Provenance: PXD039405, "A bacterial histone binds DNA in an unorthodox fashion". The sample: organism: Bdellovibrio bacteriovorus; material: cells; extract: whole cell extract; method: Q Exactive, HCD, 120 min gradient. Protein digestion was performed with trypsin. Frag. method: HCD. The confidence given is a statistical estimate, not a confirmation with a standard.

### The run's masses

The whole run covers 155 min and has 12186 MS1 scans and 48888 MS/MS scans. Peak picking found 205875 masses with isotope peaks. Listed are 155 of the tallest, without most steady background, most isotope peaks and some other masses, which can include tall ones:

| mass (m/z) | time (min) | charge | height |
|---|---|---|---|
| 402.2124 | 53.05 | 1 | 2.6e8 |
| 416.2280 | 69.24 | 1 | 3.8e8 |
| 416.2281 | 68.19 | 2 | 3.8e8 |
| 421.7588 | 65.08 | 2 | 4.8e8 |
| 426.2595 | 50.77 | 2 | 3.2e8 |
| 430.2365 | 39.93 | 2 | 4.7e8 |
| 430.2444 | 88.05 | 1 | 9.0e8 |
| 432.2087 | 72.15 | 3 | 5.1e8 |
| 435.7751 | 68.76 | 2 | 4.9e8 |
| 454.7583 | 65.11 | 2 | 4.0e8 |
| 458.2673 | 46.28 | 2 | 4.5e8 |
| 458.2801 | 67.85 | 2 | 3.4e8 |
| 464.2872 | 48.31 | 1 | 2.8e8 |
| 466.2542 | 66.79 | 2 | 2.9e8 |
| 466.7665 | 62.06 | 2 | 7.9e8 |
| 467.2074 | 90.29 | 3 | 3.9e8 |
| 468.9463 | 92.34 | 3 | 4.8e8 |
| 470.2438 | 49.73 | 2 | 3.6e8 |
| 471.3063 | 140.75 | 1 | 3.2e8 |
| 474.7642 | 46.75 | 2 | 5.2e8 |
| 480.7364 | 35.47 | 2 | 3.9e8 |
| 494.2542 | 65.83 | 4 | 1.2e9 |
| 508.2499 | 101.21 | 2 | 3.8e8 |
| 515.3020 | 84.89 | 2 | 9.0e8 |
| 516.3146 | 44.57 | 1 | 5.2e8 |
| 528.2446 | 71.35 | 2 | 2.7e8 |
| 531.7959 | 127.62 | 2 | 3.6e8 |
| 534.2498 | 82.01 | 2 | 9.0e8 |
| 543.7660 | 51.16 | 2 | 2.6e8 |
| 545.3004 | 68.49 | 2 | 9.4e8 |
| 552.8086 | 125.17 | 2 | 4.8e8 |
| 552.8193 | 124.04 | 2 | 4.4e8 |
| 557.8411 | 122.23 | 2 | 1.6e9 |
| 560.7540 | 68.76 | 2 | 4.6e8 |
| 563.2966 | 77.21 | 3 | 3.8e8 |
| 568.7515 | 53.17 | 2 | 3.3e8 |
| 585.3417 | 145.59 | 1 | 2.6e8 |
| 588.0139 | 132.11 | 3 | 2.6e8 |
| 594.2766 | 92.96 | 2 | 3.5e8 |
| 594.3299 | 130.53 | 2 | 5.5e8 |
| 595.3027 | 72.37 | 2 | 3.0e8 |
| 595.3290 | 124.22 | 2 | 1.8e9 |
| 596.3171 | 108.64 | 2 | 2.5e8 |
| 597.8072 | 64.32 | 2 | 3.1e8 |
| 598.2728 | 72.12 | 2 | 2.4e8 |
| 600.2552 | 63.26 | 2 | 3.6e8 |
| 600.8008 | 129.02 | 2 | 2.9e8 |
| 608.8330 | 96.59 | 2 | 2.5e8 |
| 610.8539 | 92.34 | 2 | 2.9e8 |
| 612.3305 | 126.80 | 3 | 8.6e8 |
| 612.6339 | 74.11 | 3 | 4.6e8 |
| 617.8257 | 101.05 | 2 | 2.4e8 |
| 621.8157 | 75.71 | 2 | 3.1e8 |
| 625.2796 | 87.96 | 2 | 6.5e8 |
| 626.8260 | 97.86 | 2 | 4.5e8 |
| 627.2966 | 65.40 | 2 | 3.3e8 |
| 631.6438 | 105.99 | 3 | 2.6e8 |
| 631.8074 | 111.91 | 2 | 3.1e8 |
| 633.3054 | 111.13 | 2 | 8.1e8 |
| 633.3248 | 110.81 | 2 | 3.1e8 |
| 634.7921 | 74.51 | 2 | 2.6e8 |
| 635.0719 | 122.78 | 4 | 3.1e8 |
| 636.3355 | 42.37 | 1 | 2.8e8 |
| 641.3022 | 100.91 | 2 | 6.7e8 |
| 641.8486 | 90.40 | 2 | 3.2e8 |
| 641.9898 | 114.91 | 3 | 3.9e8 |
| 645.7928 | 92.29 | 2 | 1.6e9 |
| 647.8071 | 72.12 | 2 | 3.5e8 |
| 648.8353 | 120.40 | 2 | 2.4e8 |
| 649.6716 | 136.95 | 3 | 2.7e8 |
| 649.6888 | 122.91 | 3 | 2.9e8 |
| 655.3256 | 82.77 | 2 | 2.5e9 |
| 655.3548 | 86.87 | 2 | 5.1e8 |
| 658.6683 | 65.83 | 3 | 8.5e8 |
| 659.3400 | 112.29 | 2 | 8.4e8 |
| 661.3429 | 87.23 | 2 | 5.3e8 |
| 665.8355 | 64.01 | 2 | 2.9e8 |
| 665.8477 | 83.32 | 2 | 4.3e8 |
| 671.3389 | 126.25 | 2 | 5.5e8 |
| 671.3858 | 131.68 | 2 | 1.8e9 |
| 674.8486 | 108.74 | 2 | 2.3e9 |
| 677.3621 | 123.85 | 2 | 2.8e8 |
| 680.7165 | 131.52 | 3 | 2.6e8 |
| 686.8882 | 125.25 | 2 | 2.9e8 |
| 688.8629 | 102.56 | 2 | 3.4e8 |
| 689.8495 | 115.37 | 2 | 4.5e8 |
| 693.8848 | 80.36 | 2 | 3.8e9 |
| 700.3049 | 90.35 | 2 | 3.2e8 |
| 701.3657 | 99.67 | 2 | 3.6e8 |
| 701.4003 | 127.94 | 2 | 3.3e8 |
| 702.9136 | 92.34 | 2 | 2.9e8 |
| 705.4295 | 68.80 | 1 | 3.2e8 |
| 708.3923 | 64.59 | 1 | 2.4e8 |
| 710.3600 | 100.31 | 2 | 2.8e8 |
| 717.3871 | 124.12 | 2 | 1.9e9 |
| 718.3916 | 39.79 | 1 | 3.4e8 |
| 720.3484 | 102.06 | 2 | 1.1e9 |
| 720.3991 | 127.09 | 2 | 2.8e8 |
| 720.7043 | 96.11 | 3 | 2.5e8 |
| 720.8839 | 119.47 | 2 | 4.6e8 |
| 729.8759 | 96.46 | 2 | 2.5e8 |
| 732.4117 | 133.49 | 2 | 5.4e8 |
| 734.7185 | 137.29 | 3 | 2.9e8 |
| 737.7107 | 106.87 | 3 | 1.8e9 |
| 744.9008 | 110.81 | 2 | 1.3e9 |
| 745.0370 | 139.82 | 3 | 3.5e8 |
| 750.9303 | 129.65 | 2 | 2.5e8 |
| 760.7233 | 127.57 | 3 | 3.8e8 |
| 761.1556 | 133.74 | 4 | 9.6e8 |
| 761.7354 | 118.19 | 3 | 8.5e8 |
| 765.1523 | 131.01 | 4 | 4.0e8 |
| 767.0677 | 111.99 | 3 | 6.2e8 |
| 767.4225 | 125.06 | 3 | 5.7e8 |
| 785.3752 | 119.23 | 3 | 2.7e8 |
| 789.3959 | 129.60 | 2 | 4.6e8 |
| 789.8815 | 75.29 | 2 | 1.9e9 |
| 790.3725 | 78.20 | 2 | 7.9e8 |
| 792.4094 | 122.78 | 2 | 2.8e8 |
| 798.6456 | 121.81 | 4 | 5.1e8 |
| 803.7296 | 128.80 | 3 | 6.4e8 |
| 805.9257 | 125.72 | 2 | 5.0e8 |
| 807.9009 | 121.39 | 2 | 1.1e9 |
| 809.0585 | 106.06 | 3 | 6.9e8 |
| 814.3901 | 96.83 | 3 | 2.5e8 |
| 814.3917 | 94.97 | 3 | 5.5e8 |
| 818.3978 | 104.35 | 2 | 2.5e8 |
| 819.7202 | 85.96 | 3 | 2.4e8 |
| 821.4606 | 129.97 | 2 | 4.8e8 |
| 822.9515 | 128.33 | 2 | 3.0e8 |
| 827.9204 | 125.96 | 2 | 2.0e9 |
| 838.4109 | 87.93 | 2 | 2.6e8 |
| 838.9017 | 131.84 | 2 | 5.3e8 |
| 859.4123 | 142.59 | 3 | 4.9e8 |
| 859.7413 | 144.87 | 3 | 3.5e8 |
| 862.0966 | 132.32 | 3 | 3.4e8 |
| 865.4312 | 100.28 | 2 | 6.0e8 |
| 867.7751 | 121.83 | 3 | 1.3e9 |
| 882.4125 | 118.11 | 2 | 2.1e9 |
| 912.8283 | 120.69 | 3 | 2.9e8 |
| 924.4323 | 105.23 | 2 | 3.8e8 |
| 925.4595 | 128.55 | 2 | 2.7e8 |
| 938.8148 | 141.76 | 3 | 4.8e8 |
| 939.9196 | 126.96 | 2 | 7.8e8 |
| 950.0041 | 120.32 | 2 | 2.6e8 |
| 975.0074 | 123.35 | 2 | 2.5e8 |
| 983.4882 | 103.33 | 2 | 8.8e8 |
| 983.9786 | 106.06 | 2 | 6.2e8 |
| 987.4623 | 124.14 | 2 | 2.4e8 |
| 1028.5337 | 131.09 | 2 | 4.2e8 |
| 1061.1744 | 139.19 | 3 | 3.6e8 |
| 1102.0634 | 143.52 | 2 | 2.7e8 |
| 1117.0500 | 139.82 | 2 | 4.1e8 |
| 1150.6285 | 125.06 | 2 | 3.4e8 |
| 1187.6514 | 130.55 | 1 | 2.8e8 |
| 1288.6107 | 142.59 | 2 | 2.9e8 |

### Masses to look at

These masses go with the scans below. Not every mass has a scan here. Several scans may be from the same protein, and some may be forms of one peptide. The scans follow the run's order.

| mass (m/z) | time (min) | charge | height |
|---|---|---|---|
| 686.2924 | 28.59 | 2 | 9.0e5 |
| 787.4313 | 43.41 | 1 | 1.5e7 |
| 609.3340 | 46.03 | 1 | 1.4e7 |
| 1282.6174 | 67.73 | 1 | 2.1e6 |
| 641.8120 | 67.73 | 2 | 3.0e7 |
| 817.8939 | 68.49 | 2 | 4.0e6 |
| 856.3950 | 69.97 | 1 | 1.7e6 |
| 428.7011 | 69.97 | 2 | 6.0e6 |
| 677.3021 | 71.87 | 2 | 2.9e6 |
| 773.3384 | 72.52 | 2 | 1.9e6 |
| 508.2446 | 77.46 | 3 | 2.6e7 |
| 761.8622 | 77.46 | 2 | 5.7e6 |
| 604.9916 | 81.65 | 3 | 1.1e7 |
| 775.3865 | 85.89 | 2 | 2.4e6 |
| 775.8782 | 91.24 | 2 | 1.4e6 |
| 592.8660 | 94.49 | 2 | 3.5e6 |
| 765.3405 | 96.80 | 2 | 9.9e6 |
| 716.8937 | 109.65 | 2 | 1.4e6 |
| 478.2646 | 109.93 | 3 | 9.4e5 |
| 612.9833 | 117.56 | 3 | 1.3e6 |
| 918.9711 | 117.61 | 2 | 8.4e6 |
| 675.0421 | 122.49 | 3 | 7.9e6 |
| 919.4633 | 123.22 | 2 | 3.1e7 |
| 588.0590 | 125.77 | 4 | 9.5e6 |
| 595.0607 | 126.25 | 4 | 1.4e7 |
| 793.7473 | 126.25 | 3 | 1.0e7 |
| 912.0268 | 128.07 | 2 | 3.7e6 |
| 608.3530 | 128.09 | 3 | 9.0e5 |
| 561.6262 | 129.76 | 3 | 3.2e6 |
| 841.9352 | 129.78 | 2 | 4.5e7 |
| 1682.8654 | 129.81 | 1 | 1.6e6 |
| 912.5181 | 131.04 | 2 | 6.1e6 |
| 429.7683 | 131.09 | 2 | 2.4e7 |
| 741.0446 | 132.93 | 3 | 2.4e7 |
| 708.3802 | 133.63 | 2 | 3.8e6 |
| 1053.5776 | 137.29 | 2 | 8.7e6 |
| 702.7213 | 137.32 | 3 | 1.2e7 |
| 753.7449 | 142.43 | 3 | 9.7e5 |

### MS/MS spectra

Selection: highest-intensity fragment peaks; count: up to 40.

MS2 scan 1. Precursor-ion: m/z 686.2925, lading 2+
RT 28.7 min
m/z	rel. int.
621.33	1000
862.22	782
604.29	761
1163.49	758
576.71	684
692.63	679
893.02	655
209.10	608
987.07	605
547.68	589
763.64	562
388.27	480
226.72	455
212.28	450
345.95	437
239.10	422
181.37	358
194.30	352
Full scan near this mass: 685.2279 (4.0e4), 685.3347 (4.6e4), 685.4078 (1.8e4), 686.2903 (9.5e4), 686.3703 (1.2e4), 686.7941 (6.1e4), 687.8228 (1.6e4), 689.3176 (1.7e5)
Likeliest peptide: AHNDDNSDNLEK
Confidence: possible
Marked peaks: 209.10 is b2, 1163.49 is y10

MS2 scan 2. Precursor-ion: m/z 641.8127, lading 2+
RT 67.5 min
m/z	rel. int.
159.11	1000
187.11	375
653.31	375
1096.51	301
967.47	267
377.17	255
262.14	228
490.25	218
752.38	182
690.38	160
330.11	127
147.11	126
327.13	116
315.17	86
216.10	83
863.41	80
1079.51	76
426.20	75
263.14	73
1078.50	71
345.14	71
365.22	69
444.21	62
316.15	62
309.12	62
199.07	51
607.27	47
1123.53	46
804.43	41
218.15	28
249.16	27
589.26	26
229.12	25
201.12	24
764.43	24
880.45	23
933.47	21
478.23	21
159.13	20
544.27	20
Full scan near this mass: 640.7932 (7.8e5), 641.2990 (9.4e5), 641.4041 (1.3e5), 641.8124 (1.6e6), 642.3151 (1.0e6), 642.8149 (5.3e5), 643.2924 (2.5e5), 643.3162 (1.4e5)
Likeliest peptide: SVESQVYIDDK
Confidence: confident
Marked peaks: 147.11 is y1, 159.11 is a2, 187.11 is b2, 201.12 is int(VE-CO), 216.10 is int(SQ), 229.12 is int(VE), 262.14 is y2, 263.14 is int(VY), 315.17 is int(SQV), 316.15 is b3, 327.13 is int(ESQ-H2O), 345.14 is int(ESQ), 377.17 is y3, 478.23 is int(SQVY), 490.25 is y4, 653.31 is y5, 752.38 is y6, 863.41 is y7-NH3, 880.45 is y7, 967.47 is y8, 1078.50 is y9-H2O, 1079.51 is y9-H2O+i, 1096.51 is y9

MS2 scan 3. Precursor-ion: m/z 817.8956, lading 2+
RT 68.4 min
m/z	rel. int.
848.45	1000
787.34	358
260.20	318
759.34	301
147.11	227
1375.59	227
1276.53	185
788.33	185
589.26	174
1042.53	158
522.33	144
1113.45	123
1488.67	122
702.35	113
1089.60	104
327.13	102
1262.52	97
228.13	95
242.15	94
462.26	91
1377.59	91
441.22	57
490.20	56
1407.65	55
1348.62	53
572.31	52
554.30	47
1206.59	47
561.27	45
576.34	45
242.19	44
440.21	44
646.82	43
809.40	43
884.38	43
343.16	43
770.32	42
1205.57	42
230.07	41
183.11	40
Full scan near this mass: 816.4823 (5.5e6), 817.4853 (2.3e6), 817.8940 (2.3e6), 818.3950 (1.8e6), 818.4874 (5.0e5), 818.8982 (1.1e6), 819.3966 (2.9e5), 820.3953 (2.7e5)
Likeliest peptide: INDSYGHPGGDYVLK
Confidence: confident
Marked peaks: 147.11 is y1, 228.13 is b2, 230.07 is int(ND), 242.19 is y2-H2O, 260.20 is y2, 327.13 is int(PGGD), 343.16 is b3, 490.20 is int(PGGDY), 522.33 is y4, 589.26 is int(PGGDYV), 646.82 is y12²⁺, 759.34 is a7, 770.32 is b7-NH3, 787.34 is b7, 848.45 is y8, 884.38 is b8, 1042.53 is y10, 1113.45 is b11, 1276.53 is b12, 1375.59 is b13, 1407.65 is y13, 1488.67 is b14

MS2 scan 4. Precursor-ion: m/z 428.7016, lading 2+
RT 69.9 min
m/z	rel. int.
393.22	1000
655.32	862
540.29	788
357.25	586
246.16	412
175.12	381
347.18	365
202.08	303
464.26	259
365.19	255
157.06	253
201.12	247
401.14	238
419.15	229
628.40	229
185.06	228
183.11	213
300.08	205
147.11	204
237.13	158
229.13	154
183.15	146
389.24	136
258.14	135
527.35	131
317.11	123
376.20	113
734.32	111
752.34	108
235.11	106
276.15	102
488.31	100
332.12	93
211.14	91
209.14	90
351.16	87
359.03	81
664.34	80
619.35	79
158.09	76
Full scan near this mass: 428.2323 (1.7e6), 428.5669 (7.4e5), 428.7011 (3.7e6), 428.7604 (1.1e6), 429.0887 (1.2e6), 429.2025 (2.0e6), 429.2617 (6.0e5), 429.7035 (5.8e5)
Likeliest peptide: SNDFFAR
Confidence: confident
Marked peaks: 158.09 is y1-NH3, 175.12 is y1, 185.06 is b2-NH3, 202.08 is b2, 229.13 is y2-NH3, 246.16 is y2, 300.08 is b3-NH3, 317.11 is b3, 376.20 is y3-NH3, 393.22 is y3, 540.29 is y4, 655.32 is y5, 752.34 is y6-NH3

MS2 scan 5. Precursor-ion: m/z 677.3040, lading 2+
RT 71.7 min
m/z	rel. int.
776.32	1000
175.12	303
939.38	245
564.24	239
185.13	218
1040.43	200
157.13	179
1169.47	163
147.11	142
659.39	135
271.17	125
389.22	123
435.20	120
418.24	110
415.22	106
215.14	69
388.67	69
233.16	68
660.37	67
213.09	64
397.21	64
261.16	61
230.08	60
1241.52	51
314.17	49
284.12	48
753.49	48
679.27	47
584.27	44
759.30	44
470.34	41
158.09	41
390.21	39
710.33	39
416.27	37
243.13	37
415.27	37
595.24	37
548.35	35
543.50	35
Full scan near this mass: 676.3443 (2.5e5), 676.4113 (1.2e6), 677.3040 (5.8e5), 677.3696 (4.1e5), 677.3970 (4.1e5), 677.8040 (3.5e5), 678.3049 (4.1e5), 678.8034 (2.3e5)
Likeliest peptide: LAETYPDEMER
Confidence: confident
Marked peaks: 157.13 is a2, 158.09 is y1-NH3, 175.12 is y1, 185.13 is b2, 213.09 is int(PD), 314.17 is b3, 388.67 is y6²⁺, 397.21 is b4-H2O, 415.22 is b4, 435.20 is y3, 564.24 is y4, 679.27 is y5, 759.30 is y6-NH3, 776.32 is y6, 939.38 is y7, 1040.43 is y8, 1169.47 is y9

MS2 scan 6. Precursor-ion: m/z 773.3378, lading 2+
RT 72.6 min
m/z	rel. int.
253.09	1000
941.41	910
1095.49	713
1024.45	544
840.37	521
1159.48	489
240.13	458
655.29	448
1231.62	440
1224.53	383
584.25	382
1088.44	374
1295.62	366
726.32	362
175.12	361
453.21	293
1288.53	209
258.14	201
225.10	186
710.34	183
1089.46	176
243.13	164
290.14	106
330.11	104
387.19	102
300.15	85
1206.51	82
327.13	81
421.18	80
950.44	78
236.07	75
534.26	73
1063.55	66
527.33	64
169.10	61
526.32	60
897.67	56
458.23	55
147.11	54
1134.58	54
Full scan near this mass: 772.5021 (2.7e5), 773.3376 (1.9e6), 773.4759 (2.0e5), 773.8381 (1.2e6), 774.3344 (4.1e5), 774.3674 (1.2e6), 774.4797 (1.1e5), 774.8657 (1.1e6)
Likeliest peptide: GSIEAM[Oxidation]TNAAMYDR
Confidence: confident
Marked peaks: 175.12 is y1, 240.13 is b3-H2O, 243.13 is int(IE), 258.14 is b3, 290.14 is y2, 387.19 is b4, 453.21 is y3, 458.23 is b5, 584.25 is y4, 655.29 is y5, 726.32 is y6, 840.37 is y7, 941.41 is y8, 1024.45 is y9-CH4SO, 1088.44 is y9, 1095.49 is y10-CH4SO, 1159.48 is y10, 1224.53 is y11-CH4SO, 1288.53 is y11

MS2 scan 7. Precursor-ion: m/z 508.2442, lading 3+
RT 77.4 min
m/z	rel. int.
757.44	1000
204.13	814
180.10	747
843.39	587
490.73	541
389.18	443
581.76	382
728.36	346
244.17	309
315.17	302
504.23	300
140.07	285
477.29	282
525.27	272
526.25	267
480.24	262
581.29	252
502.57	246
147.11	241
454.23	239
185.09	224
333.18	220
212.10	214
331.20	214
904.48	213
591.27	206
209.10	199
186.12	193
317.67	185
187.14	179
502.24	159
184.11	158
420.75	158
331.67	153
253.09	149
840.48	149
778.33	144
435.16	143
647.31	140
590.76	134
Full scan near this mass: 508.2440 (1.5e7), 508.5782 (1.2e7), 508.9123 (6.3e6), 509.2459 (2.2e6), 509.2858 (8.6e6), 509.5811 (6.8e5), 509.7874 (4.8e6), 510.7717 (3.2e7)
Likeliest peptide: QTIEAHDFTFEGK
Confidence: confident
Marked peaks: 147.11 is y1, 186.12 is y2-H2O, 204.13 is y2, 209.10 is int(AH), 212.10 is b2-H2O, 253.09 is int(HD), 315.17 is y3-H2O, 331.67 is b6-H2O²⁺, 333.18 is y3, 389.18 is b7-H2O²⁺, 454.23 is b4-H2O, 480.24 is y4, 490.73 is y8²⁺, 502.24 is parent-H2O³⁺, 502.57 is parent-NH3³⁺, 525.27 is b5-H2O, 526.25 is y9²⁺, 581.29 is y5, 581.76 is y10-H2O²⁺, 590.76 is y10²⁺, 647.31 is y11²⁺, 728.36 is y6, 778.33 is b7-NH3, 843.39 is y7

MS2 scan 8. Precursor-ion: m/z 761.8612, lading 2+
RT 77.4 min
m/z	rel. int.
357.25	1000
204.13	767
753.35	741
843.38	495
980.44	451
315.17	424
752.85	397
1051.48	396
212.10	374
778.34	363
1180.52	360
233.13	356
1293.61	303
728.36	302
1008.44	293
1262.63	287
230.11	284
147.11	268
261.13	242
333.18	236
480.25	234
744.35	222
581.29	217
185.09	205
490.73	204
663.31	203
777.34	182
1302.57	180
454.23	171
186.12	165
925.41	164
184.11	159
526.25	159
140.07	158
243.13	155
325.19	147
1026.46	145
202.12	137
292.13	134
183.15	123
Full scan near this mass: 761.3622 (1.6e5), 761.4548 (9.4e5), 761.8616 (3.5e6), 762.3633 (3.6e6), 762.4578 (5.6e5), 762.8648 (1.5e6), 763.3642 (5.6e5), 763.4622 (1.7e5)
The same neutral mass as scan 7, in a different charge state and at about the same time. The peaks in common include scan 7's y2, y3, y4, y5, y6, y7, y8²⁺ and y9²⁺.
Likeliest peptide: QTIEAHDFTFEGK
Confidence: confident
Marked peaks: 147.11 is y1, 186.12 is y2-H2O, 202.12 is a2, 204.13 is y2, 212.10 is b2-H2O, 230.11 is b2, 243.13 is int(IE), 315.17 is y3-H2O, 325.19 is b3-H2O, 333.18 is y3, 454.23 is b4-H2O, 480.25 is y4, 490.73 is y8²⁺, 526.25 is y9²⁺, 581.29 is y5, 663.31 is b6-NH3, 728.36 is y6, 752.85 is parent-H2O²⁺, 753.35 is parent-NH3²⁺, 777.34 is b7-H2O, 778.34 is b7-NH3, 843.38 is y7, 925.41 is b8-NH3, 980.44 is y8, 1026.46 is b9-NH3, 1051.48 is y9, 1180.52 is y10, 1293.61 is y11, 1302.57 is b11-NH3

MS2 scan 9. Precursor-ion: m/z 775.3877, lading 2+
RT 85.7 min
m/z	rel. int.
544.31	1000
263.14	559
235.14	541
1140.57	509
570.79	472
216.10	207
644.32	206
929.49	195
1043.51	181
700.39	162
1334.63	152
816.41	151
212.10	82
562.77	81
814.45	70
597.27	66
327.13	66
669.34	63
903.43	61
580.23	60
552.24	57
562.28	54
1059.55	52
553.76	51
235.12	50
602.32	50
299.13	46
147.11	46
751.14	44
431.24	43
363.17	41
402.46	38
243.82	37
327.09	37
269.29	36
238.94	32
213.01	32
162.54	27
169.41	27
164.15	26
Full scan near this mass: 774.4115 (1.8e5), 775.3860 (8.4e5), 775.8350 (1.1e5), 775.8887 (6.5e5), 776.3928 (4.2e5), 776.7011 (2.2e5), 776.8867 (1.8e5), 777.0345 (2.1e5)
Likeliest peptide: VYFPNDNGVPNSVK
Confidence: confident
Marked peaks: 147.11 is y1, 212.10 is int(PN), 235.14 is a2, 263.14 is b2, 299.13 is int(PNS), 327.13 is int(PND), 544.31 is y5, 562.28 is y11-NH3²⁺, 570.79 is y11²⁺, 644.32 is y12²⁺, 700.39 is y7, 814.45 is y8, 929.49 is y9, 1043.51 is y10, 1140.57 is y11

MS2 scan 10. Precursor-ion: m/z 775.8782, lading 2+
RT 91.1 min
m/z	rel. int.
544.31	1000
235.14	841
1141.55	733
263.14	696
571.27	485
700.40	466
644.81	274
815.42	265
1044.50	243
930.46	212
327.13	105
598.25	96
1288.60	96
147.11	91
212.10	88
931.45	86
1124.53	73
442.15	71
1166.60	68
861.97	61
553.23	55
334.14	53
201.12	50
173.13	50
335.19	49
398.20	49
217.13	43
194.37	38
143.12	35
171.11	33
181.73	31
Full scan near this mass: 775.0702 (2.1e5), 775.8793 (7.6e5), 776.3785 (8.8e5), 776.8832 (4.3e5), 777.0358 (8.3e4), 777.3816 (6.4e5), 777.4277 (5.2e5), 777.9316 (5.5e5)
Against scan 9, the neutral mass is about 0.98 Da heavier. Recurring here: that scan's b2, y1, y5 and y7. Moved by the same mass, divided by the ion's charge: scan 9's y8 to 815.42, y9 to 930.46, y10 to 1044.50, y11 to 1141.55, y11²⁺ to 571.27.
Likeliest peptide: VYFPNDN[Deamidated]GVPNSVK
Confidence: confident
Marked peaks: 147.11 is y1, 212.10 is int(PN), 235.14 is a2, 263.14 is b2, 327.13 is int(PND), 442.15 is int(PNDN[Deamidated]), 544.31 is y5, 571.27 is y11²⁺, 598.25 is int(PNDN[Deamidated]GV), 644.81 is y12²⁺, 700.40 is y7, 815.42 is y8, 930.46 is y9, 1044.50 is y10, 1124.53 is y11-NH3, 1141.55 is y11, 1288.60 is y12

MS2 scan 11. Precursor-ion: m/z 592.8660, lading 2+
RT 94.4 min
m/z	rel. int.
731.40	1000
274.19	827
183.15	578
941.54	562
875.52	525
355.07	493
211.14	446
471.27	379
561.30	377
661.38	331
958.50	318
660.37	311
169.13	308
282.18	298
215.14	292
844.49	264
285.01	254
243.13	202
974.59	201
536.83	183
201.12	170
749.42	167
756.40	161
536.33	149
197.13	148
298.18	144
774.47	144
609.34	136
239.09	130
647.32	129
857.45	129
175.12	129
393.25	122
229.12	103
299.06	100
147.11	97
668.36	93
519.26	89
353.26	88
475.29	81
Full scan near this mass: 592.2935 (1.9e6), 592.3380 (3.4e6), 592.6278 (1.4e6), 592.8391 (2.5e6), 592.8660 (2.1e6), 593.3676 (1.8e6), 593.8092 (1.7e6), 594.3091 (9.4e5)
Likeliest peptide: IPVTISVGVATK
Confidence: confident
Marked peaks: 147.11 is y1, 183.15 is a2, 211.14 is b2, 298.18 is int(PVT), 393.25 is b4-H2O, 475.29 is y5, 536.33 is y11²⁺, 661.38 is y7, 774.47 is y8, 875.52 is y9, 974.59 is y10
Likely co-fragmented peptide: LEPLAVTADVR, charge 2, m/z 592.34; its peaks: 175.12 is y1, 243.13 is b2, 274.19 is y2, 561.30 is y5, 660.37 is y6, 731.40 is y7, 844.49 is y8, 941.54 is y9

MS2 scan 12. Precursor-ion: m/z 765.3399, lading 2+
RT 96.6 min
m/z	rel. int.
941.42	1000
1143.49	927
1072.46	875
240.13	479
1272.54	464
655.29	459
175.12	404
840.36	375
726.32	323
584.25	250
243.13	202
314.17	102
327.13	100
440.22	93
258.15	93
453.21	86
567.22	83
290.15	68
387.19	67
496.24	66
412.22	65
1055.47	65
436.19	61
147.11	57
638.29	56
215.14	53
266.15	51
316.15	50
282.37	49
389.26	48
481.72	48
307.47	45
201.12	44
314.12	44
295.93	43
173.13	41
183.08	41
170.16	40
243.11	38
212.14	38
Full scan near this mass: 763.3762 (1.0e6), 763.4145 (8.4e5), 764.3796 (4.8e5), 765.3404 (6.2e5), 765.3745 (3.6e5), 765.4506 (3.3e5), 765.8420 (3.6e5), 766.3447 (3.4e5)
Against scan 6, this peptide measures about 16.00 Da lighter. Recurring here: that scan's y1, y2, y3, y4, y5, y6, y7 and y8. Moved by the same mass: that scan's y9 to 1072.46, y10 to 1143.49, y11 to 1272.54.
Likeliest peptide: GSIEAMTNAAMYDR
Confidence: confident
Marked peaks: 173.13 is int(SI-CO), 175.12 is y1, 201.12 is int(SI), 215.14 is int(IE-CO), 240.13 is b3-H2O, 243.13 is int(IE), 258.15 is b3, 290.15 is y2, 314.17 is int(IEA), 387.19 is b4, 436.19 is y3-NH3, 440.22 is b5-H2O, 453.21 is y3, 567.22 is y4-NH3, 584.25 is y4, 655.29 is y5, 726.32 is y6, 840.36 is y7, 941.42 is y8, 1072.46 is y9, 1143.49 is y10, 1272.54 is y11

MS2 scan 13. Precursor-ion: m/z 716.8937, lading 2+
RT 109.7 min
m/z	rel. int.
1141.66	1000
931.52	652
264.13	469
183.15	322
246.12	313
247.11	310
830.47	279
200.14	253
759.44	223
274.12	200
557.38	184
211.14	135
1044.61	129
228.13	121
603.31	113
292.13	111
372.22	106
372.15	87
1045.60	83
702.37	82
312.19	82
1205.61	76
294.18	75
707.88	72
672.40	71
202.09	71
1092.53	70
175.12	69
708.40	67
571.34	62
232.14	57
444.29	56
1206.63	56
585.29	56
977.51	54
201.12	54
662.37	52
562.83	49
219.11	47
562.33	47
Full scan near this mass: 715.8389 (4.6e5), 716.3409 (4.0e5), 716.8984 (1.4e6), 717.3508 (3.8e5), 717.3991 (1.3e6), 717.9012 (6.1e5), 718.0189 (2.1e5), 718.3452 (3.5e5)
Likeliest peptide: QYPITASDIVIGR
Confidence: confident
Marked peaks: 175.12 is y1, 183.15 is int(PI-CO), 211.14 is int(PI), 232.14 is y2, 264.13 is a2, 274.12 is b2-H2O, 292.13 is b2, 294.18 is int(PIT-H2O), 312.19 is int(PIT), 372.15 is b3-NH3, 444.29 is y4, 557.38 is y5, 562.33 is y11-H2O²⁺, 562.83 is y11-H2O²⁺+i, 571.34 is y11²⁺, 603.31 is b5, 672.40 is y6, 707.88 is parent-H2O²⁺, 759.44 is y7, 830.47 is y8, 931.52 is y9, 1044.61 is y10, 1141.66 is y11

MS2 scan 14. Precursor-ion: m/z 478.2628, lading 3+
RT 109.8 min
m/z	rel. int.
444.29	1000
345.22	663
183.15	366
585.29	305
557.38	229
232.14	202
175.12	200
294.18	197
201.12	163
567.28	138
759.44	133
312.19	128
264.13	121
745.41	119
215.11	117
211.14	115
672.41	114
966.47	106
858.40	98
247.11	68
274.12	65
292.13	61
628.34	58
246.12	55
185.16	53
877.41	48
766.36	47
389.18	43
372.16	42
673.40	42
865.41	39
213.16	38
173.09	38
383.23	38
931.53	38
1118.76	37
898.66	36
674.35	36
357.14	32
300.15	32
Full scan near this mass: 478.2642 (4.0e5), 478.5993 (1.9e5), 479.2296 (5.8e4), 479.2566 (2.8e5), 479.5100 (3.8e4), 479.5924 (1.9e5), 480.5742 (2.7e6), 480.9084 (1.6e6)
The same neutral mass as scan 13, at another charge and at about the same time. Recurring here: scan 13's b2, y1, y2, y4, y5, y6, y7 and y9.
Likeliest peptide: QYPITASDIVIGR
Confidence: confident
Marked peaks: 173.09 is int(TA), 175.12 is y1, 183.15 is int(PI-CO), 185.16 is int(IV-CO), 211.14 is int(PI), 213.16 is int(IV), 215.11 is y2-NH3, 232.14 is y2, 264.13 is a2, 274.12 is b2-H2O, 292.13 is b2, 294.18 is int(PIT-H2O), 312.19 is int(PIT), 345.22 is y3, 372.16 is b3-NH3, 383.23 is int(PITA), 389.18 is b3, 444.29 is y4, 557.38 is y5, 585.29 is int(PITASD), 672.41 is y6, 674.35 is b6, 759.44 is y7, 858.40 is b8-H2O, 931.53 is y9

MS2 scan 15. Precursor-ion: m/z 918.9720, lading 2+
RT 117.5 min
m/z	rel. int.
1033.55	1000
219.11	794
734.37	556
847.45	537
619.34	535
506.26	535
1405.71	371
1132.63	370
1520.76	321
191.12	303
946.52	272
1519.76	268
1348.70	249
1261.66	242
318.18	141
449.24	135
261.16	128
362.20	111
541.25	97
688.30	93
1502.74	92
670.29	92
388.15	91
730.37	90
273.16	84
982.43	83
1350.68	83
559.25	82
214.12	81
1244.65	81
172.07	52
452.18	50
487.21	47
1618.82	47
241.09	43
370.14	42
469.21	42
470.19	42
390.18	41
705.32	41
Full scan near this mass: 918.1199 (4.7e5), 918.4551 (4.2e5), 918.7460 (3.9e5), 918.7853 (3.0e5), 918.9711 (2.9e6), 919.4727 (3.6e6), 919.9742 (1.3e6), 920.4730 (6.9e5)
Likeliest peptide: FAVNGSEVSVIDLGSTNK
Confidence: confident
Marked peaks: 172.07 is int(NG), 191.12 is a2, 214.12 is int(VN), 219.11 is b2, 261.16 is y2, 318.18 is b3, 362.20 is y3, 388.15 is int(NGSE), 449.24 is y4, 506.26 is y5, 559.25 is b6-NH3, 619.34 is y6, 688.30 is b7-NH3, 705.32 is b7, 734.37 is y7, 847.45 is y8, 946.52 is y9, 1033.55 is y10, 1132.63 is y11, 1244.65 is y12-NH3, 1261.66 is y12, 1348.70 is y13, 1405.71 is y14, 1502.74 is y15-NH3, 1519.76 is y15, 1520.76 is y15+i, 1618.82 is y16

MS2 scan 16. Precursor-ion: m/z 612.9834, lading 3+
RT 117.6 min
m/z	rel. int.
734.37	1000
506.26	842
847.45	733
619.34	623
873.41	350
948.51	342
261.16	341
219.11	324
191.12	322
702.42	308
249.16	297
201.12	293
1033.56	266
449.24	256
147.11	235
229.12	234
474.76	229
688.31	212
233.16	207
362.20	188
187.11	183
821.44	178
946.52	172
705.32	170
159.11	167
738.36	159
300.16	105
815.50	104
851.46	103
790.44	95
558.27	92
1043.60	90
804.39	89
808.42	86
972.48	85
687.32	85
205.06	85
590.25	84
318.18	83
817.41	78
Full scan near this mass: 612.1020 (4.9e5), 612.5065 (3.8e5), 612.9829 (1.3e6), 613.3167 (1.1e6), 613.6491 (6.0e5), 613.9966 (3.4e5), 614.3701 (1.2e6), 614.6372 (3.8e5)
Same neutral mass as scan 15, in a different charge state and at about the same time. Shared peaks include that scan's y3, y4, y5, y6, y7, y8, y9 and y10.
Likeliest peptide: FAVNGSEVSVIDLGSTNK
Confidence: confident
Marked peaks: 147.11 is y1, 159.11 is int(VS-CO), 187.11 is int(VS), 191.12 is a2, 201.12 is int(EV-CO), 219.11 is b2, 229.12 is int(EV), 261.16 is y2, 318.18 is b3, 362.20 is y3, 449.24 is y4, 506.26 is y5, 558.27 is b6-H2O, 619.34 is y6, 687.32 is b7-H2O, 705.32 is b7, 734.37 is y7, 804.39 is b8, 847.45 is y8, 873.41 is b9-H2O, 946.52 is y9, 972.48 is b10-H2O, 1033.56 is y10

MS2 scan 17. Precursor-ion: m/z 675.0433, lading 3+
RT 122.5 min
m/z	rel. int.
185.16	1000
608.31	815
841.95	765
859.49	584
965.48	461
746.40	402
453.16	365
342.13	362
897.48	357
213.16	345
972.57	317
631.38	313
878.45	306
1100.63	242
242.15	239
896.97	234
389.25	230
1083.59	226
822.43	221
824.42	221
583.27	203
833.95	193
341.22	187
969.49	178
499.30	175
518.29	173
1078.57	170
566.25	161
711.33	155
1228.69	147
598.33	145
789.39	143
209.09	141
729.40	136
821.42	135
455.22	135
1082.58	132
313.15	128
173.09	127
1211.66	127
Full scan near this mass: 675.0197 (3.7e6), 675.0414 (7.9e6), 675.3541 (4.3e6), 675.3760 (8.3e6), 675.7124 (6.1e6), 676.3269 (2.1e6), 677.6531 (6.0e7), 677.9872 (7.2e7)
Likeliest peptide: VIQPEDLQQILDLENKK
Confidence: confident
Marked peaks: 185.16 is a2, 213.16 is b2, 242.15 is int(IQ), 341.22 is b3, 342.13 is int(PED), 389.25 is y3, 455.22 is int(PEDL), 518.29 is y4, 583.27 is int(PEDLQ), 631.38 is y5, 711.33 is int(PEDLQQ), 746.40 is y6, 841.95 is y14²⁺, 859.49 is y7, 896.97 is y15-H2O²⁺, 897.48 is y15-NH3²⁺, 972.57 is y8, 1100.63 is y9, 1211.66 is y10-NH3, 1228.69 is y10
Likely co-fragmented peptide: ASATIESLTALSGNVGVNYR, charge 3, m/z 675.02; its peaks: 608.31 is y5, 878.45 is y8, 965.48 is y9, 1078.57 is y10

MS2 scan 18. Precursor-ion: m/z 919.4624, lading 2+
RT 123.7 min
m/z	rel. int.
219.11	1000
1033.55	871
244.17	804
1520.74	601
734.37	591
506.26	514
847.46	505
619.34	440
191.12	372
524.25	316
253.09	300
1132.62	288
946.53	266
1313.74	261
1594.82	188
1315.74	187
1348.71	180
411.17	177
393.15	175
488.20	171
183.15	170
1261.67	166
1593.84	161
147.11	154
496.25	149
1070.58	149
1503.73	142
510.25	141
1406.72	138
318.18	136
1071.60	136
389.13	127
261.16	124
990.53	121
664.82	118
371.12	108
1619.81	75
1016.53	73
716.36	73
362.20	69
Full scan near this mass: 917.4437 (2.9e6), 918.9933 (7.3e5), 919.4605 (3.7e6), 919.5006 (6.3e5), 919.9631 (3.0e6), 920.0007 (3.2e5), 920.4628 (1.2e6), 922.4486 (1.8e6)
Compared with scan 15, the neutral mass is about 0.98 Da heavier. Shared peaks include that scan's y6, y7, y8, y9, y10, y11, y12 and y13. Shifted by that mass: that scan's y15 to 1520.74, y16 to 1619.81.
Likeliest peptide: FAVN[Deamidated]GSEVSVIDLGSTNK
Confidence: likely
Marked peaks: 147.11 is y1, 191.12 is a2, 219.11 is b2, 261.16 is y2, 318.18 is b3, 362.20 is y3, 389.13 is int(N[Deamidated]GSE), 506.26 is y5, 619.34 is y6, 716.36 is y7-H2O, 734.37 is y7, 847.46 is y8, 946.53 is y9, 1016.53 is y10-NH3, 1033.55 is y10, 1132.62 is y11, 1261.67 is y12, 1348.71 is y13, 1503.73 is y15-NH3, 1520.74 is y15, 1619.81 is y16

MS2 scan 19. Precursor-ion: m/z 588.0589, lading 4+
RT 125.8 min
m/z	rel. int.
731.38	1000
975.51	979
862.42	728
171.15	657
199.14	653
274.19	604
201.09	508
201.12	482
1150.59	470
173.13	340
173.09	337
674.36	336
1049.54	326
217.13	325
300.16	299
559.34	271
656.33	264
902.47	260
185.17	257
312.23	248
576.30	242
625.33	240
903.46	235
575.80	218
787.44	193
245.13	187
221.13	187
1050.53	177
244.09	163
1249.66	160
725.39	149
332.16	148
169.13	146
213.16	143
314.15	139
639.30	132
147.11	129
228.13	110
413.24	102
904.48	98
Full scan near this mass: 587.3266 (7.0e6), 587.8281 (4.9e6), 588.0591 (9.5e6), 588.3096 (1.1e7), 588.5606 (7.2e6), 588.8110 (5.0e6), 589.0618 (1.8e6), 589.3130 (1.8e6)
Likeliest peptide: AEVLNEPFSLVTFDIDHFKK
Confidence: confident
Marked peaks: 147.11 is y1, 173.09 is a2, 201.09 is b2, 300.16 is b3, 314.15 is int(PFS-H2O), 332.16 is int(PFS), 413.24 is b4, 559.34 is y4, 575.80 is y9²⁺, 576.30 is y9²⁺+i, 625.33 is y10²⁺, 639.30 is b6-NH3, 656.33 is b6, 674.36 is y5, 725.39 is y12²⁺, 787.44 is y6, 902.47 is y7, 903.46 is y15-NH3²⁺, 1049.54 is y8, 1150.59 is y9, 1249.66 is y10

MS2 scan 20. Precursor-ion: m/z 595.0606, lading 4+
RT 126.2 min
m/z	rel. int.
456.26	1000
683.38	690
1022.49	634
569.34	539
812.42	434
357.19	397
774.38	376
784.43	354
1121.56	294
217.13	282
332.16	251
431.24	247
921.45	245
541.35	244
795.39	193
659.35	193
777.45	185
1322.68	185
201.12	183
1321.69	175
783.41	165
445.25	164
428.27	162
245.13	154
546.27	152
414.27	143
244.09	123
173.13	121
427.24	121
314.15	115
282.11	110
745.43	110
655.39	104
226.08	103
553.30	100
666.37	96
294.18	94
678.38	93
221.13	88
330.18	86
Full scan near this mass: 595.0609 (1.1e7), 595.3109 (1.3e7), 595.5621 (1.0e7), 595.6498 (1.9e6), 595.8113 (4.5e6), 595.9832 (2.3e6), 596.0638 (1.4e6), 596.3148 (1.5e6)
Likeliest peptide: RAEVLNEPFSLVTFDIDHFK
Confidence: confident
Marked peaks: 173.13 is int(SL-CO), 201.12 is int(SL), 217.13 is int(PF-CO), 226.08 is int(NE-H2O), 244.09 is int(NE), 245.13 is int(PF), 294.18 is y2, 314.15 is int(PFS-H2O), 330.18 is y5²⁺, 332.16 is int(PFS), 357.19 is b3, 428.27 is a4, 431.24 is y3, 445.25 is int(PFSL), 456.26 is b4, 541.35 is a5, 546.27 is y4, 569.34 is b5, 655.39 is a6, 659.35 is y5, 683.38 is b6, 774.38 is y6, 783.41 is y13²⁺, 784.43 is a7, 795.39 is b7-NH3, 812.42 is b7, 921.45 is y7, 1022.49 is y8, 1121.56 is y9, 1321.69 is y11, 1322.68 is y11+i

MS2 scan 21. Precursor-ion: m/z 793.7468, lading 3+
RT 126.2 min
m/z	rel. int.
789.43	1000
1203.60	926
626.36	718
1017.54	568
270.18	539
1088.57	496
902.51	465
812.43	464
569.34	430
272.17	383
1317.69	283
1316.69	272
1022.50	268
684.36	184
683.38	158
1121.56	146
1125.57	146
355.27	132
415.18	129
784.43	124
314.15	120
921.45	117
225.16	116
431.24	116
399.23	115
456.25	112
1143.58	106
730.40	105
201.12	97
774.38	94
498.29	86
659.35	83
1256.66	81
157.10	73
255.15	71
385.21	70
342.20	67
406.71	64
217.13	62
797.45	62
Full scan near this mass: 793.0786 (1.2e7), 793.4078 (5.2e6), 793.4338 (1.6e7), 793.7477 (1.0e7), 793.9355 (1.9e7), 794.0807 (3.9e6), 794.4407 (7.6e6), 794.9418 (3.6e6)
Likeliest peptide: RAEVLNEPFSLVTFDIDHFK at M+2
Confidence: confident
Marked peaks: 342.20 is int(EVL), 406.71 is b7²⁺, 431.24 is y3, 456.25 is b4, 569.34 is b5, 659.35 is y5, 683.38 is b6, 774.38 is y6, 784.43 is a7, 812.43 is b7, 921.45 is y7, 1022.50 is y8, 1121.56 is y9, 1125.57 is b10-H2O, 1143.58 is b10, 1256.66 is b11

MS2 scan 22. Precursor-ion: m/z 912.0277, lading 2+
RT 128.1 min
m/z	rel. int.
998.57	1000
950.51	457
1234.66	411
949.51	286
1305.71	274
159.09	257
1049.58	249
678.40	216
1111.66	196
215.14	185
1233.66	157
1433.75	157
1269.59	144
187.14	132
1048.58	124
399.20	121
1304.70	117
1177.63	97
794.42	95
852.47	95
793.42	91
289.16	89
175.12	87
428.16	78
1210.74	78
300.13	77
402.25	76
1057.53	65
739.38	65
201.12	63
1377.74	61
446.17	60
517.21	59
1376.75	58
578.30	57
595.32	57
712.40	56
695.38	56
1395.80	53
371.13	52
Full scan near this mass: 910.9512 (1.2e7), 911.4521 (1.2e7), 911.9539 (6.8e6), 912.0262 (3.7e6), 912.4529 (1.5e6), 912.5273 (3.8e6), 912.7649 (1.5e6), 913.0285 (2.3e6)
Likeliest peptide: TIVNGQVIPPLASC[Carbamidomethyl]LLK
Confidence: probable
Marked peaks: 187.14 is a2, 215.14 is b2, 300.13 is int(NGQ), 399.20 is int(VNGQ), 595.32 is b6-H2O, 695.38 is b7-NH3, 712.40 is b7, 998.57 is y9, 1111.66 is y10, 1395.80 is y13, 1433.75 is b14-NH3
Likely co-fragmented peptide: DSWGAAGQVGVDYLINR, charge 2, m/z 910.95; its peaks: 175.12 is y1, 289.16 is y2, 402.25 is y3, 446.17 is b4, 517.21 is b5, 678.40 is y5, 793.42 is y6, 949.51 is y8, 1048.58 is y9, 1233.66 is y11, 1304.70 is y12

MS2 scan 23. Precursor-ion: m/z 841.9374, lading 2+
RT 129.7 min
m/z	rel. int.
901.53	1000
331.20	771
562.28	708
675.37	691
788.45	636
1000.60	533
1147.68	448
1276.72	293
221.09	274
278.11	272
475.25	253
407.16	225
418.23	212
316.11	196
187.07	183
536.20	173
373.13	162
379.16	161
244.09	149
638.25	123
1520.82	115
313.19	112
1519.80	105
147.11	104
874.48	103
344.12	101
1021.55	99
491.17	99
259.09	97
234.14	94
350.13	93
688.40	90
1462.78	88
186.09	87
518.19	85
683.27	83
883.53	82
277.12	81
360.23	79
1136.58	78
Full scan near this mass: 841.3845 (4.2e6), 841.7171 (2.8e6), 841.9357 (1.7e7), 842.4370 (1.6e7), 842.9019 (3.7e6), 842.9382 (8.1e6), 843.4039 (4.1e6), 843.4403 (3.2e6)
Likeliest peptide: YGGEEFVLLLSGSPSK
Confidence: confident
Marked peaks: 147.11 is y1, 187.07 is int(GE), 221.09 is b2, 234.14 is y2, 244.09 is int(GGE), 259.09 is int(EE), 277.12 is int(EF), 278.11 is b3, 313.19 is y3-H2O, 316.11 is int(GEE), 331.20 is y3, 360.23 is int(FVL), 373.13 is int(GGEE), 379.16 is a4, 407.16 is b4, 418.23 is y4, 475.25 is y5, 518.19 is b5-H2O, 536.20 is b5, 562.28 is y6, 675.37 is y7, 683.27 is b6, 788.45 is y8, 883.53 is y9-H2O, 901.53 is y9, 1000.60 is y10, 1147.68 is y11, 1276.72 is y12, 1462.78 is y14, 1519.80 is y15

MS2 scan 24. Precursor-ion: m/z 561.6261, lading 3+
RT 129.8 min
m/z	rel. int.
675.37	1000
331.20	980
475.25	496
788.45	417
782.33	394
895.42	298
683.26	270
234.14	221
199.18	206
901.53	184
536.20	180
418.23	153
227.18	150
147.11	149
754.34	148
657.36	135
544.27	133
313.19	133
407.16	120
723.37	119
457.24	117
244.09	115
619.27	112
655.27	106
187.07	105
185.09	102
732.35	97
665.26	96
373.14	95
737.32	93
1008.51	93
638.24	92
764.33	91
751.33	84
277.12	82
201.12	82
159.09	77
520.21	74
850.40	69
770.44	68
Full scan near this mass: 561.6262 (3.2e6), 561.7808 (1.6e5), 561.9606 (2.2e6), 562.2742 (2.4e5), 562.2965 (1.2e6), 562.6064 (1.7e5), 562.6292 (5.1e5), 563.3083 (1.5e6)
The same neutral mass as scan 23, in a different charge state and at about the same time. Shared peaks include scan 23's y1, y2, y3, y4, y5, y7, y8 and y9.
Likeliest peptide: YGGEEFVLLLSGSPSK
Confidence: confident
Marked peaks: 147.11 is y1, 185.09 is int(SP), 187.07 is int(GE), 199.18 is int(LL-CO), 201.12 is int(LS), 227.18 is int(LL), 234.14 is y2, 244.09 is int(GGE), 277.12 is int(EF), 313.19 is y3-H2O, 331.20 is y3, 373.14 is int(GGEE), 407.16 is b4, 418.23 is y4, 457.24 is y5-H2O, 475.25 is y5, 536.20 is b5, 544.27 is y6-H2O, 655.27 is a6, 657.36 is y7-H2O, 665.26 is b6-H2O, 675.37 is y7, 683.26 is b6, 754.34 is a7, 764.33 is b7-H2O, 770.44 is y8-H2O, 782.33 is b7, 788.45 is y8, 895.42 is b8, 901.53 is y9, 1008.51 is b9

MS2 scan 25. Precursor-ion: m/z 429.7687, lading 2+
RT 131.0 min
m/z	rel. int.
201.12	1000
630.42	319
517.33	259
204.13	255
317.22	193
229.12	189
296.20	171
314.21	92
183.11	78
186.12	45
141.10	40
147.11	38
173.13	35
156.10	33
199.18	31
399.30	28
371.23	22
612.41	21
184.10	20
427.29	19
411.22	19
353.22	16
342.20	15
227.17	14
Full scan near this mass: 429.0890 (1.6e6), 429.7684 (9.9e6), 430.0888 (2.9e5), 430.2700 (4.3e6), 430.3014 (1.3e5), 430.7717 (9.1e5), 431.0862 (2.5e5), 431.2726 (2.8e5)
Likeliest peptide: DLLSLIGK
Confidence: likely
Marked peaks: 147.11 is y1, 186.12 is y2-H2O, 199.18 is int(LL-CO), 201.12 is a2, 204.13 is y2, 227.17 is int(LL), 229.12 is b2, 314.21 is a3, 317.22 is y3, 342.20 is b3, 371.23 is int(SLIG), 411.22 is b4-H2O, 427.29 is int(LLSL), 517.33 is y5, 612.41 is y6-H2O, 630.42 is y6

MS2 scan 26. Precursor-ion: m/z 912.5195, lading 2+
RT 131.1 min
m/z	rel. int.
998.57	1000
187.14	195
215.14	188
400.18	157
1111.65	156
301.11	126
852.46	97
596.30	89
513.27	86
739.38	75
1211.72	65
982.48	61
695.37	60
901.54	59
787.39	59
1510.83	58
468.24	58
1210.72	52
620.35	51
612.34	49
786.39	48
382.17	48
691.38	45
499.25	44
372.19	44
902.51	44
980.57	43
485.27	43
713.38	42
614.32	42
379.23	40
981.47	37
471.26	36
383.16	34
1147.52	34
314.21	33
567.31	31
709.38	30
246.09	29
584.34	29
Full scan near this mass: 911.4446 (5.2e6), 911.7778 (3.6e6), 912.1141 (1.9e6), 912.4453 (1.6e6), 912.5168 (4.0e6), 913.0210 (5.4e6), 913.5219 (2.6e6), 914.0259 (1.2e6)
Against scan 22, the neutral mass is about 0.98 Da heavier. Shared peaks include scan 22's b2, y9 and y10. Shifted by that mass: scan 22's b7 to 713.38.
Likeliest peptide: TIVN[Deamidated]GQVIPPLASC[Carbamidomethyl]LLK
Confidence: possible
Alternative assignments: TIVNGQ[Deamidated]VIPPLASC[Carbamidomethyl]LLK (unlikely)
Too few site-determining ions to place the modification firmly.
Marked peaks under the best match: 187.14 is a2, 215.14 is b2, 301.11 is int(N[Deamidated]GQ), 314.21 is b3, 379.23 is int(PPLA), 400.18 is int(VN[Deamidated]GQ), 468.24 is b5-H2O, 596.30 is b6-H2O, 614.32 is b6, 620.35 is y5, 691.38 is y6, 695.37 is b7-H2O, 713.38 is b7, 980.57 is y9-H2O, 998.57 is y9, 1111.65 is y10, 1210.72 is y11, 1211.72 is y11+i, 1510.83 is y14

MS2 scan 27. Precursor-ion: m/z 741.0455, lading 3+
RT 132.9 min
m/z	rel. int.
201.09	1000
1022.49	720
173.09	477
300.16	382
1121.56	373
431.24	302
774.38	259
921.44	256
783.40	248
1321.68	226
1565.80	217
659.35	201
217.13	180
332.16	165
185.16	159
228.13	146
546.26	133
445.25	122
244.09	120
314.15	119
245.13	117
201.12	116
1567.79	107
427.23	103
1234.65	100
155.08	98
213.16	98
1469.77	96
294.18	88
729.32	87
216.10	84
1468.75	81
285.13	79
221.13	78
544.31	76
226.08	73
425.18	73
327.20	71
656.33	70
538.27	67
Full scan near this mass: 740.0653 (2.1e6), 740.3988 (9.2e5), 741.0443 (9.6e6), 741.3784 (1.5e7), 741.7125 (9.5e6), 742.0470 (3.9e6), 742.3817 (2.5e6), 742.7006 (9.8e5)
Against scan 19, this peptide measures about 128.09 Da lighter. The peaks in common include scan 19's b2, b3 and b6. Moved by the same mass: scan 19's y4 to 431.24 (y3 here), y5 to 546.26 (y4 here), y6 to 659.35 (y5 here), y7 to 774.38 (y6 here), y8 to 921.44 (y7 here).
Likeliest peptide: AEVLNEPFSLVTFDIDHFK
Confidence: confident
Marked peaks: 173.09 is a2, 185.16 is int(VL-CO), 201.09 is b2, 201.12 is int(SL), 213.16 is int(VL), 216.10 is int(NE-CO), 217.13 is int(PF-CO), 226.08 is int(NE-H2O), 228.13 is int(LN), 244.09 is int(NE), 245.13 is int(PF), 285.13 is int(HF), 294.18 is y2, 300.16 is b3, 314.15 is int(PFS-H2O), 327.20 is int(VLN), 332.16 is int(PFS), 431.24 is y3, 445.25 is int(PFSL), 544.31 is int(PFSLV), 546.26 is y4, 656.33 is b6, 659.35 is y5, 774.38 is y6, 783.40 is y13²⁺, 921.44 is y7, 1022.49 is y8, 1121.56 is y9, 1234.65 is y10, 1321.68 is y11, 1468.75 is y12, 1565.80 is y13

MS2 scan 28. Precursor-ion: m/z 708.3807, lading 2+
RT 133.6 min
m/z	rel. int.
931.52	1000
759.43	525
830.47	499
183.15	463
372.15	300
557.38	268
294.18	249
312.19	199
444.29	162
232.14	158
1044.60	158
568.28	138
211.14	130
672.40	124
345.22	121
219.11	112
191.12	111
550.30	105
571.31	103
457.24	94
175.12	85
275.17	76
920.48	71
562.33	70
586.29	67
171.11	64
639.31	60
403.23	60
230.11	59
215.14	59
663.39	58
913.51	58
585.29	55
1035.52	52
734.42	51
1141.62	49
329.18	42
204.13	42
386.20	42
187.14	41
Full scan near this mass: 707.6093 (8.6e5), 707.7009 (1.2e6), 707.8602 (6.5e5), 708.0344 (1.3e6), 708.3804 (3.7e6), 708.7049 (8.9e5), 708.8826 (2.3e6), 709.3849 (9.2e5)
Relative to scan 14, the neutral mass is about 17.02 Da lighter. Recurring here: that scan's y1, y2, y3, y4, y5, y6, y7 and y9. Moved by the same mass: scan 14's b3 to 372.15.
Likeliest peptide: [Gln->pyro-Glu]-QYPITASDIVIGR
Confidence: confident
Marked peaks: 171.11 is int(IG), 175.12 is y1, 183.15 is int(PI-CO), 187.14 is int(IT-CO), 211.14 is int(PI), 215.14 is int(IT), 232.14 is y2, 294.18 is int(PIT-H2O), 312.19 is int(PIT), 345.22 is y3, 372.15 is b3, 444.29 is y4, 557.38 is y5, 562.33 is y11-H2O²⁺, 568.28 is b5-H2O, 585.29 is int(PITASD), 586.29 is b5, 639.31 is b6-H2O, 672.40 is y6, 759.43 is y7, 830.47 is y8, 913.51 is y9-H2O, 931.52 is y9, 1044.60 is y10
Likely co-fragmented peptide: AFLSAAVLDPTDGEALFQAGK, charge 3, m/z 707.70; its peaks: 204.13 is y2, 219.11 is b2, 275.17 is y3, 403.23 is y4, 550.30 is y5, 663.39 is y6, 734.42 is y7, 920.48 is y9, 1035.52 is y10

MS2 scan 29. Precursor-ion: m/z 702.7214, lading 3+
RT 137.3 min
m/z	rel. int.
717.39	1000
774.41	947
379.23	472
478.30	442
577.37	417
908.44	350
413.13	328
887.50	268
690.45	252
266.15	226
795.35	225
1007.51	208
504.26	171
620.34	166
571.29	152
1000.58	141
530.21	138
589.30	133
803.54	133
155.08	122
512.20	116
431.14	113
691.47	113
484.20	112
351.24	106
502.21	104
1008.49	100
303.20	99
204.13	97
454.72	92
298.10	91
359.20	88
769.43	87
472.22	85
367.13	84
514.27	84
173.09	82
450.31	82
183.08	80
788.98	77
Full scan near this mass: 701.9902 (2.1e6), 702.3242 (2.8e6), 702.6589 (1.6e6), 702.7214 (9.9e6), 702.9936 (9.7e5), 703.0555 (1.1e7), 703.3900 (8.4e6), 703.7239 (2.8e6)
Likeliest peptide: EADDVPPAIVVLIGPPGYVGK
Confidence: confident
Marked peaks: 155.08 is int(GP), 173.09 is a2, 183.08 is b2-H2O, 204.13 is y2, 266.15 is int(PPA), 298.10 is b3-H2O, 303.20 is y3, 359.20 is y7²⁺, 379.23 is int(PPAI), 413.13 is b4-H2O, 431.14 is b4, 478.30 is int(PPAIV), 502.21 is a5, 512.20 is b5-H2O, 514.27 is int(PPGYV), 530.21 is b5, 571.29 is int(PPGYVG), 577.37 is int(PPAIVV), 620.34 is y6, 717.39 is y7, 774.41 is y8, 795.35 is b8, 887.50 is y9, 908.44 is b9, 1000.58 is y10, 1007.51 is b10

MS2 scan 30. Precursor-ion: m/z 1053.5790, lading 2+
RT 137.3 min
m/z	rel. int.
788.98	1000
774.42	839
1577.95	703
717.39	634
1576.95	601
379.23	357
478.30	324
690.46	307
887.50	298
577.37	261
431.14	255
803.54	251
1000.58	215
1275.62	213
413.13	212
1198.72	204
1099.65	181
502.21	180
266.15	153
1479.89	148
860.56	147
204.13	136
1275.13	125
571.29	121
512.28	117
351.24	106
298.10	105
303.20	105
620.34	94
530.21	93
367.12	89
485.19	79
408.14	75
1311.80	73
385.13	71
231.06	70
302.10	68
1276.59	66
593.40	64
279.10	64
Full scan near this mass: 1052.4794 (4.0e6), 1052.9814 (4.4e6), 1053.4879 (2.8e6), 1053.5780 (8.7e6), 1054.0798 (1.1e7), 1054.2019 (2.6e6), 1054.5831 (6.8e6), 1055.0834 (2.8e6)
The same neutral mass as scan 29, in a different charge state and at about the same time. Shared peaks include that scan's b5, y2, y3, y6, y7, y8, y9 and y10.
Likeliest peptide: EADDVPPAIVVLIGPPGYVGK
Confidence: confident
Marked peaks: 204.13 is y2, 231.06 is int(DD), 266.15 is int(PPA), 298.10 is b3-H2O, 302.10 is int(ADD), 303.20 is y3, 379.23 is int(PPAI), 413.13 is b4-H2O, 431.14 is b4, 478.30 is int(PPAIV), 502.21 is a5, 530.21 is b5, 571.29 is int(PPGYVG), 577.37 is int(PPAIVV), 593.40 is int(PAIVVL), 620.34 is y6, 717.39 is y7, 774.42 is y8, 788.98 is y16²⁺, 887.50 is y9, 1000.58 is y10, 1099.65 is y11, 1198.72 is y12, 1311.80 is y13, 1479.89 is y15, 1576.95 is y16, 1577.95 is y16+i

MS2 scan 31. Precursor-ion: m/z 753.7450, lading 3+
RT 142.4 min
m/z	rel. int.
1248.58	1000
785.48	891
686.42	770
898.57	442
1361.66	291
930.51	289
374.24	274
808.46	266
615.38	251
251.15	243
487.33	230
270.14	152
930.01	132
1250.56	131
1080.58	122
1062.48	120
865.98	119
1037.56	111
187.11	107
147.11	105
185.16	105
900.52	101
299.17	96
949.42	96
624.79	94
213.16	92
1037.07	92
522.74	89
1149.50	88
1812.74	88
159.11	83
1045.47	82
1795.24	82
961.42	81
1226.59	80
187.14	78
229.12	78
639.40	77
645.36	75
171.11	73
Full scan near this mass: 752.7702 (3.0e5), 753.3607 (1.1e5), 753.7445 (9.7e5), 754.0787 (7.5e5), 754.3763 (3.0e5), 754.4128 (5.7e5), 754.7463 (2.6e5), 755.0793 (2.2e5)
Likeliest peptide: no reliable match

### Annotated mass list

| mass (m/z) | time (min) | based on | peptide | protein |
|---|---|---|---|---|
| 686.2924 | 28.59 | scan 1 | AHNDDNSDNLEK (uncertain) | diguanylate cyclase (Q6MPU8), if the peptide is right |
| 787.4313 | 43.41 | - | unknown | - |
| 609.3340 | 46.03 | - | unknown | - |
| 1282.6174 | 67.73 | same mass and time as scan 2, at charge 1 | SVESQVYIDDK | diguanylate cyclase (Q6MPU8) |
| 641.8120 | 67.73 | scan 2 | SVESQVYIDDK | diguanylate cyclase (Q6MPU8) |
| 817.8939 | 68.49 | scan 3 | INDSYGHPGGDYVLK | diguanylate cyclase (Q6MPU8) |
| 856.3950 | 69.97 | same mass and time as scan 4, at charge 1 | SNDFFAR | diguanylate cyclase (Q6MPU8) |
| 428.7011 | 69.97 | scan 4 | SNDFFAR | diguanylate cyclase (Q6MPU8) |
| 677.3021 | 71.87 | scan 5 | LAETYPDEMER | N-acetyltransferase domain-containing protein (Q6MR88) |
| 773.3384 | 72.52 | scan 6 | GSIEAM[Oxidation]TNAAMYDR | diguanylate cyclase (Q6MPU8) |
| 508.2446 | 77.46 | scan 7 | QTIEAHDFTFEGK | diguanylate cyclase (Q6MPU8) |
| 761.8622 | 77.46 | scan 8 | QTIEAHDFTFEGK | diguanylate cyclase (Q6MPU8) |
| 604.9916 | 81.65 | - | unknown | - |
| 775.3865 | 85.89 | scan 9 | VYFPNDNGVPNSVK | N-acetyltransferase domain-containing protein (Q6MR88) |
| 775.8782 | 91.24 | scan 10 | VYFPNDN[Deamidated]GVPNSVK | N-acetyltransferase domain-containing protein (Q6MR88) |
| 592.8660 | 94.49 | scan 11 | IPVTISVGVATK | diguanylate cyclase (Q6MPU8) |
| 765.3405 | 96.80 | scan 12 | GSIEAMTNAAMYDR | diguanylate cyclase (Q6MPU8) |
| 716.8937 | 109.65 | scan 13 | QYPITASDIVIGR | diguanylate cyclase (Q6MPU8) |
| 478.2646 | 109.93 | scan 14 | QYPITASDIVIGR | diguanylate cyclase (Q6MPU8) |
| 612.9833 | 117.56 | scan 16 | FAVNGSEVSVIDLGSTNK | diguanylate cyclase (Q6MPU8) |
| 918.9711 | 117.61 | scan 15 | FAVNGSEVSVIDLGSTNK | diguanylate cyclase (Q6MPU8) |
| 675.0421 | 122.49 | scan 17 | VIQPEDLQQILDLENKK | N-acetyltransferase domain-containing protein (Q6MR88) |
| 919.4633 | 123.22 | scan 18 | FAVN[Deamidated]GSEVSVIDLGSTNK (uncertain) | diguanylate cyclase (Q6MPU8), if the peptide is right |
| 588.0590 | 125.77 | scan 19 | AEVLNEPFSLVTFDIDHFKK | diguanylate cyclase (Q6MPU8) |
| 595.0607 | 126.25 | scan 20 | RAEVLNEPFSLVTFDIDHFK | diguanylate cyclase (Q6MPU8) |
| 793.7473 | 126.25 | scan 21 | RAEVLNEPFSLVTFDIDHFK at M+2 | diguanylate cyclase (Q6MPU8) |
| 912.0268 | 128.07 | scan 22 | TIVNGQVIPPLASC[Carbamidomethyl]LLK | diguanylate cyclase (Q6MPU8) |
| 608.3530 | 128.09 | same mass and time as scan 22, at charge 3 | TIVNGQVIPPLASC[Carbamidomethyl]LLK | diguanylate cyclase (Q6MPU8) |
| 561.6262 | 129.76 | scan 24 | YGGEEFVLLLSGSPSK | diguanylate cyclase (Q6MPU8) |
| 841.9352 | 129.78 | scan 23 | YGGEEFVLLLSGSPSK | diguanylate cyclase (Q6MPU8) |
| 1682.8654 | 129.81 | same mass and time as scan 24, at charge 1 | YGGEEFVLLLSGSPSK | diguanylate cyclase (Q6MPU8) |
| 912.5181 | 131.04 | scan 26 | TIVN[Deamidated]GQVIPPLASC[Carbamidomethyl]LLK (site uncertain) | diguanylate cyclase (Q6MPU8) |
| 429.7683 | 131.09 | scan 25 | DLLSLIGK (uncertain) | - |
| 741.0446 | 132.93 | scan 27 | AEVLNEPFSLVTFDIDHFK | diguanylate cyclase (Q6MPU8) |
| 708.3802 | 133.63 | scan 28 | [Gln->pyro-Glu]-QYPITASDIVIGR | diguanylate cyclase (Q6MPU8) |
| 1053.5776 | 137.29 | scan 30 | EADDVPPAIVVLIGPPGYVGK | diguanylate cyclase (Q6MPU8) |
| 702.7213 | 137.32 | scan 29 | EADDVPPAIVVLIGPPGYVGK | diguanylate cyclase (Q6MPU8) |
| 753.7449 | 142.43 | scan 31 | unknown | - |

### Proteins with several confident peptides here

- Scans 2, 3, 4, 6, 7, 8, 11, 12, 13, 14, 15, 16, 19, 20, 21, 22, 23, 24, 26, 27, 28, 29 and 30: 14 peptides of diguanylate cyclase (Bd0742, Q6MPU8). These scans cover residues 38-82, 91-125, 143-156, 181-216, 229-251, 262-274 and 276-287 of its 320 residues. Scans 1 and 18 may belong here too.
- Scans 5, 9, 10 and 17: 3 peptides of N-acetyltransferase domain-containing protein (Bd0206, Q6MR88). These scans cover residues 7-34 and 119-132 of its 151 residues.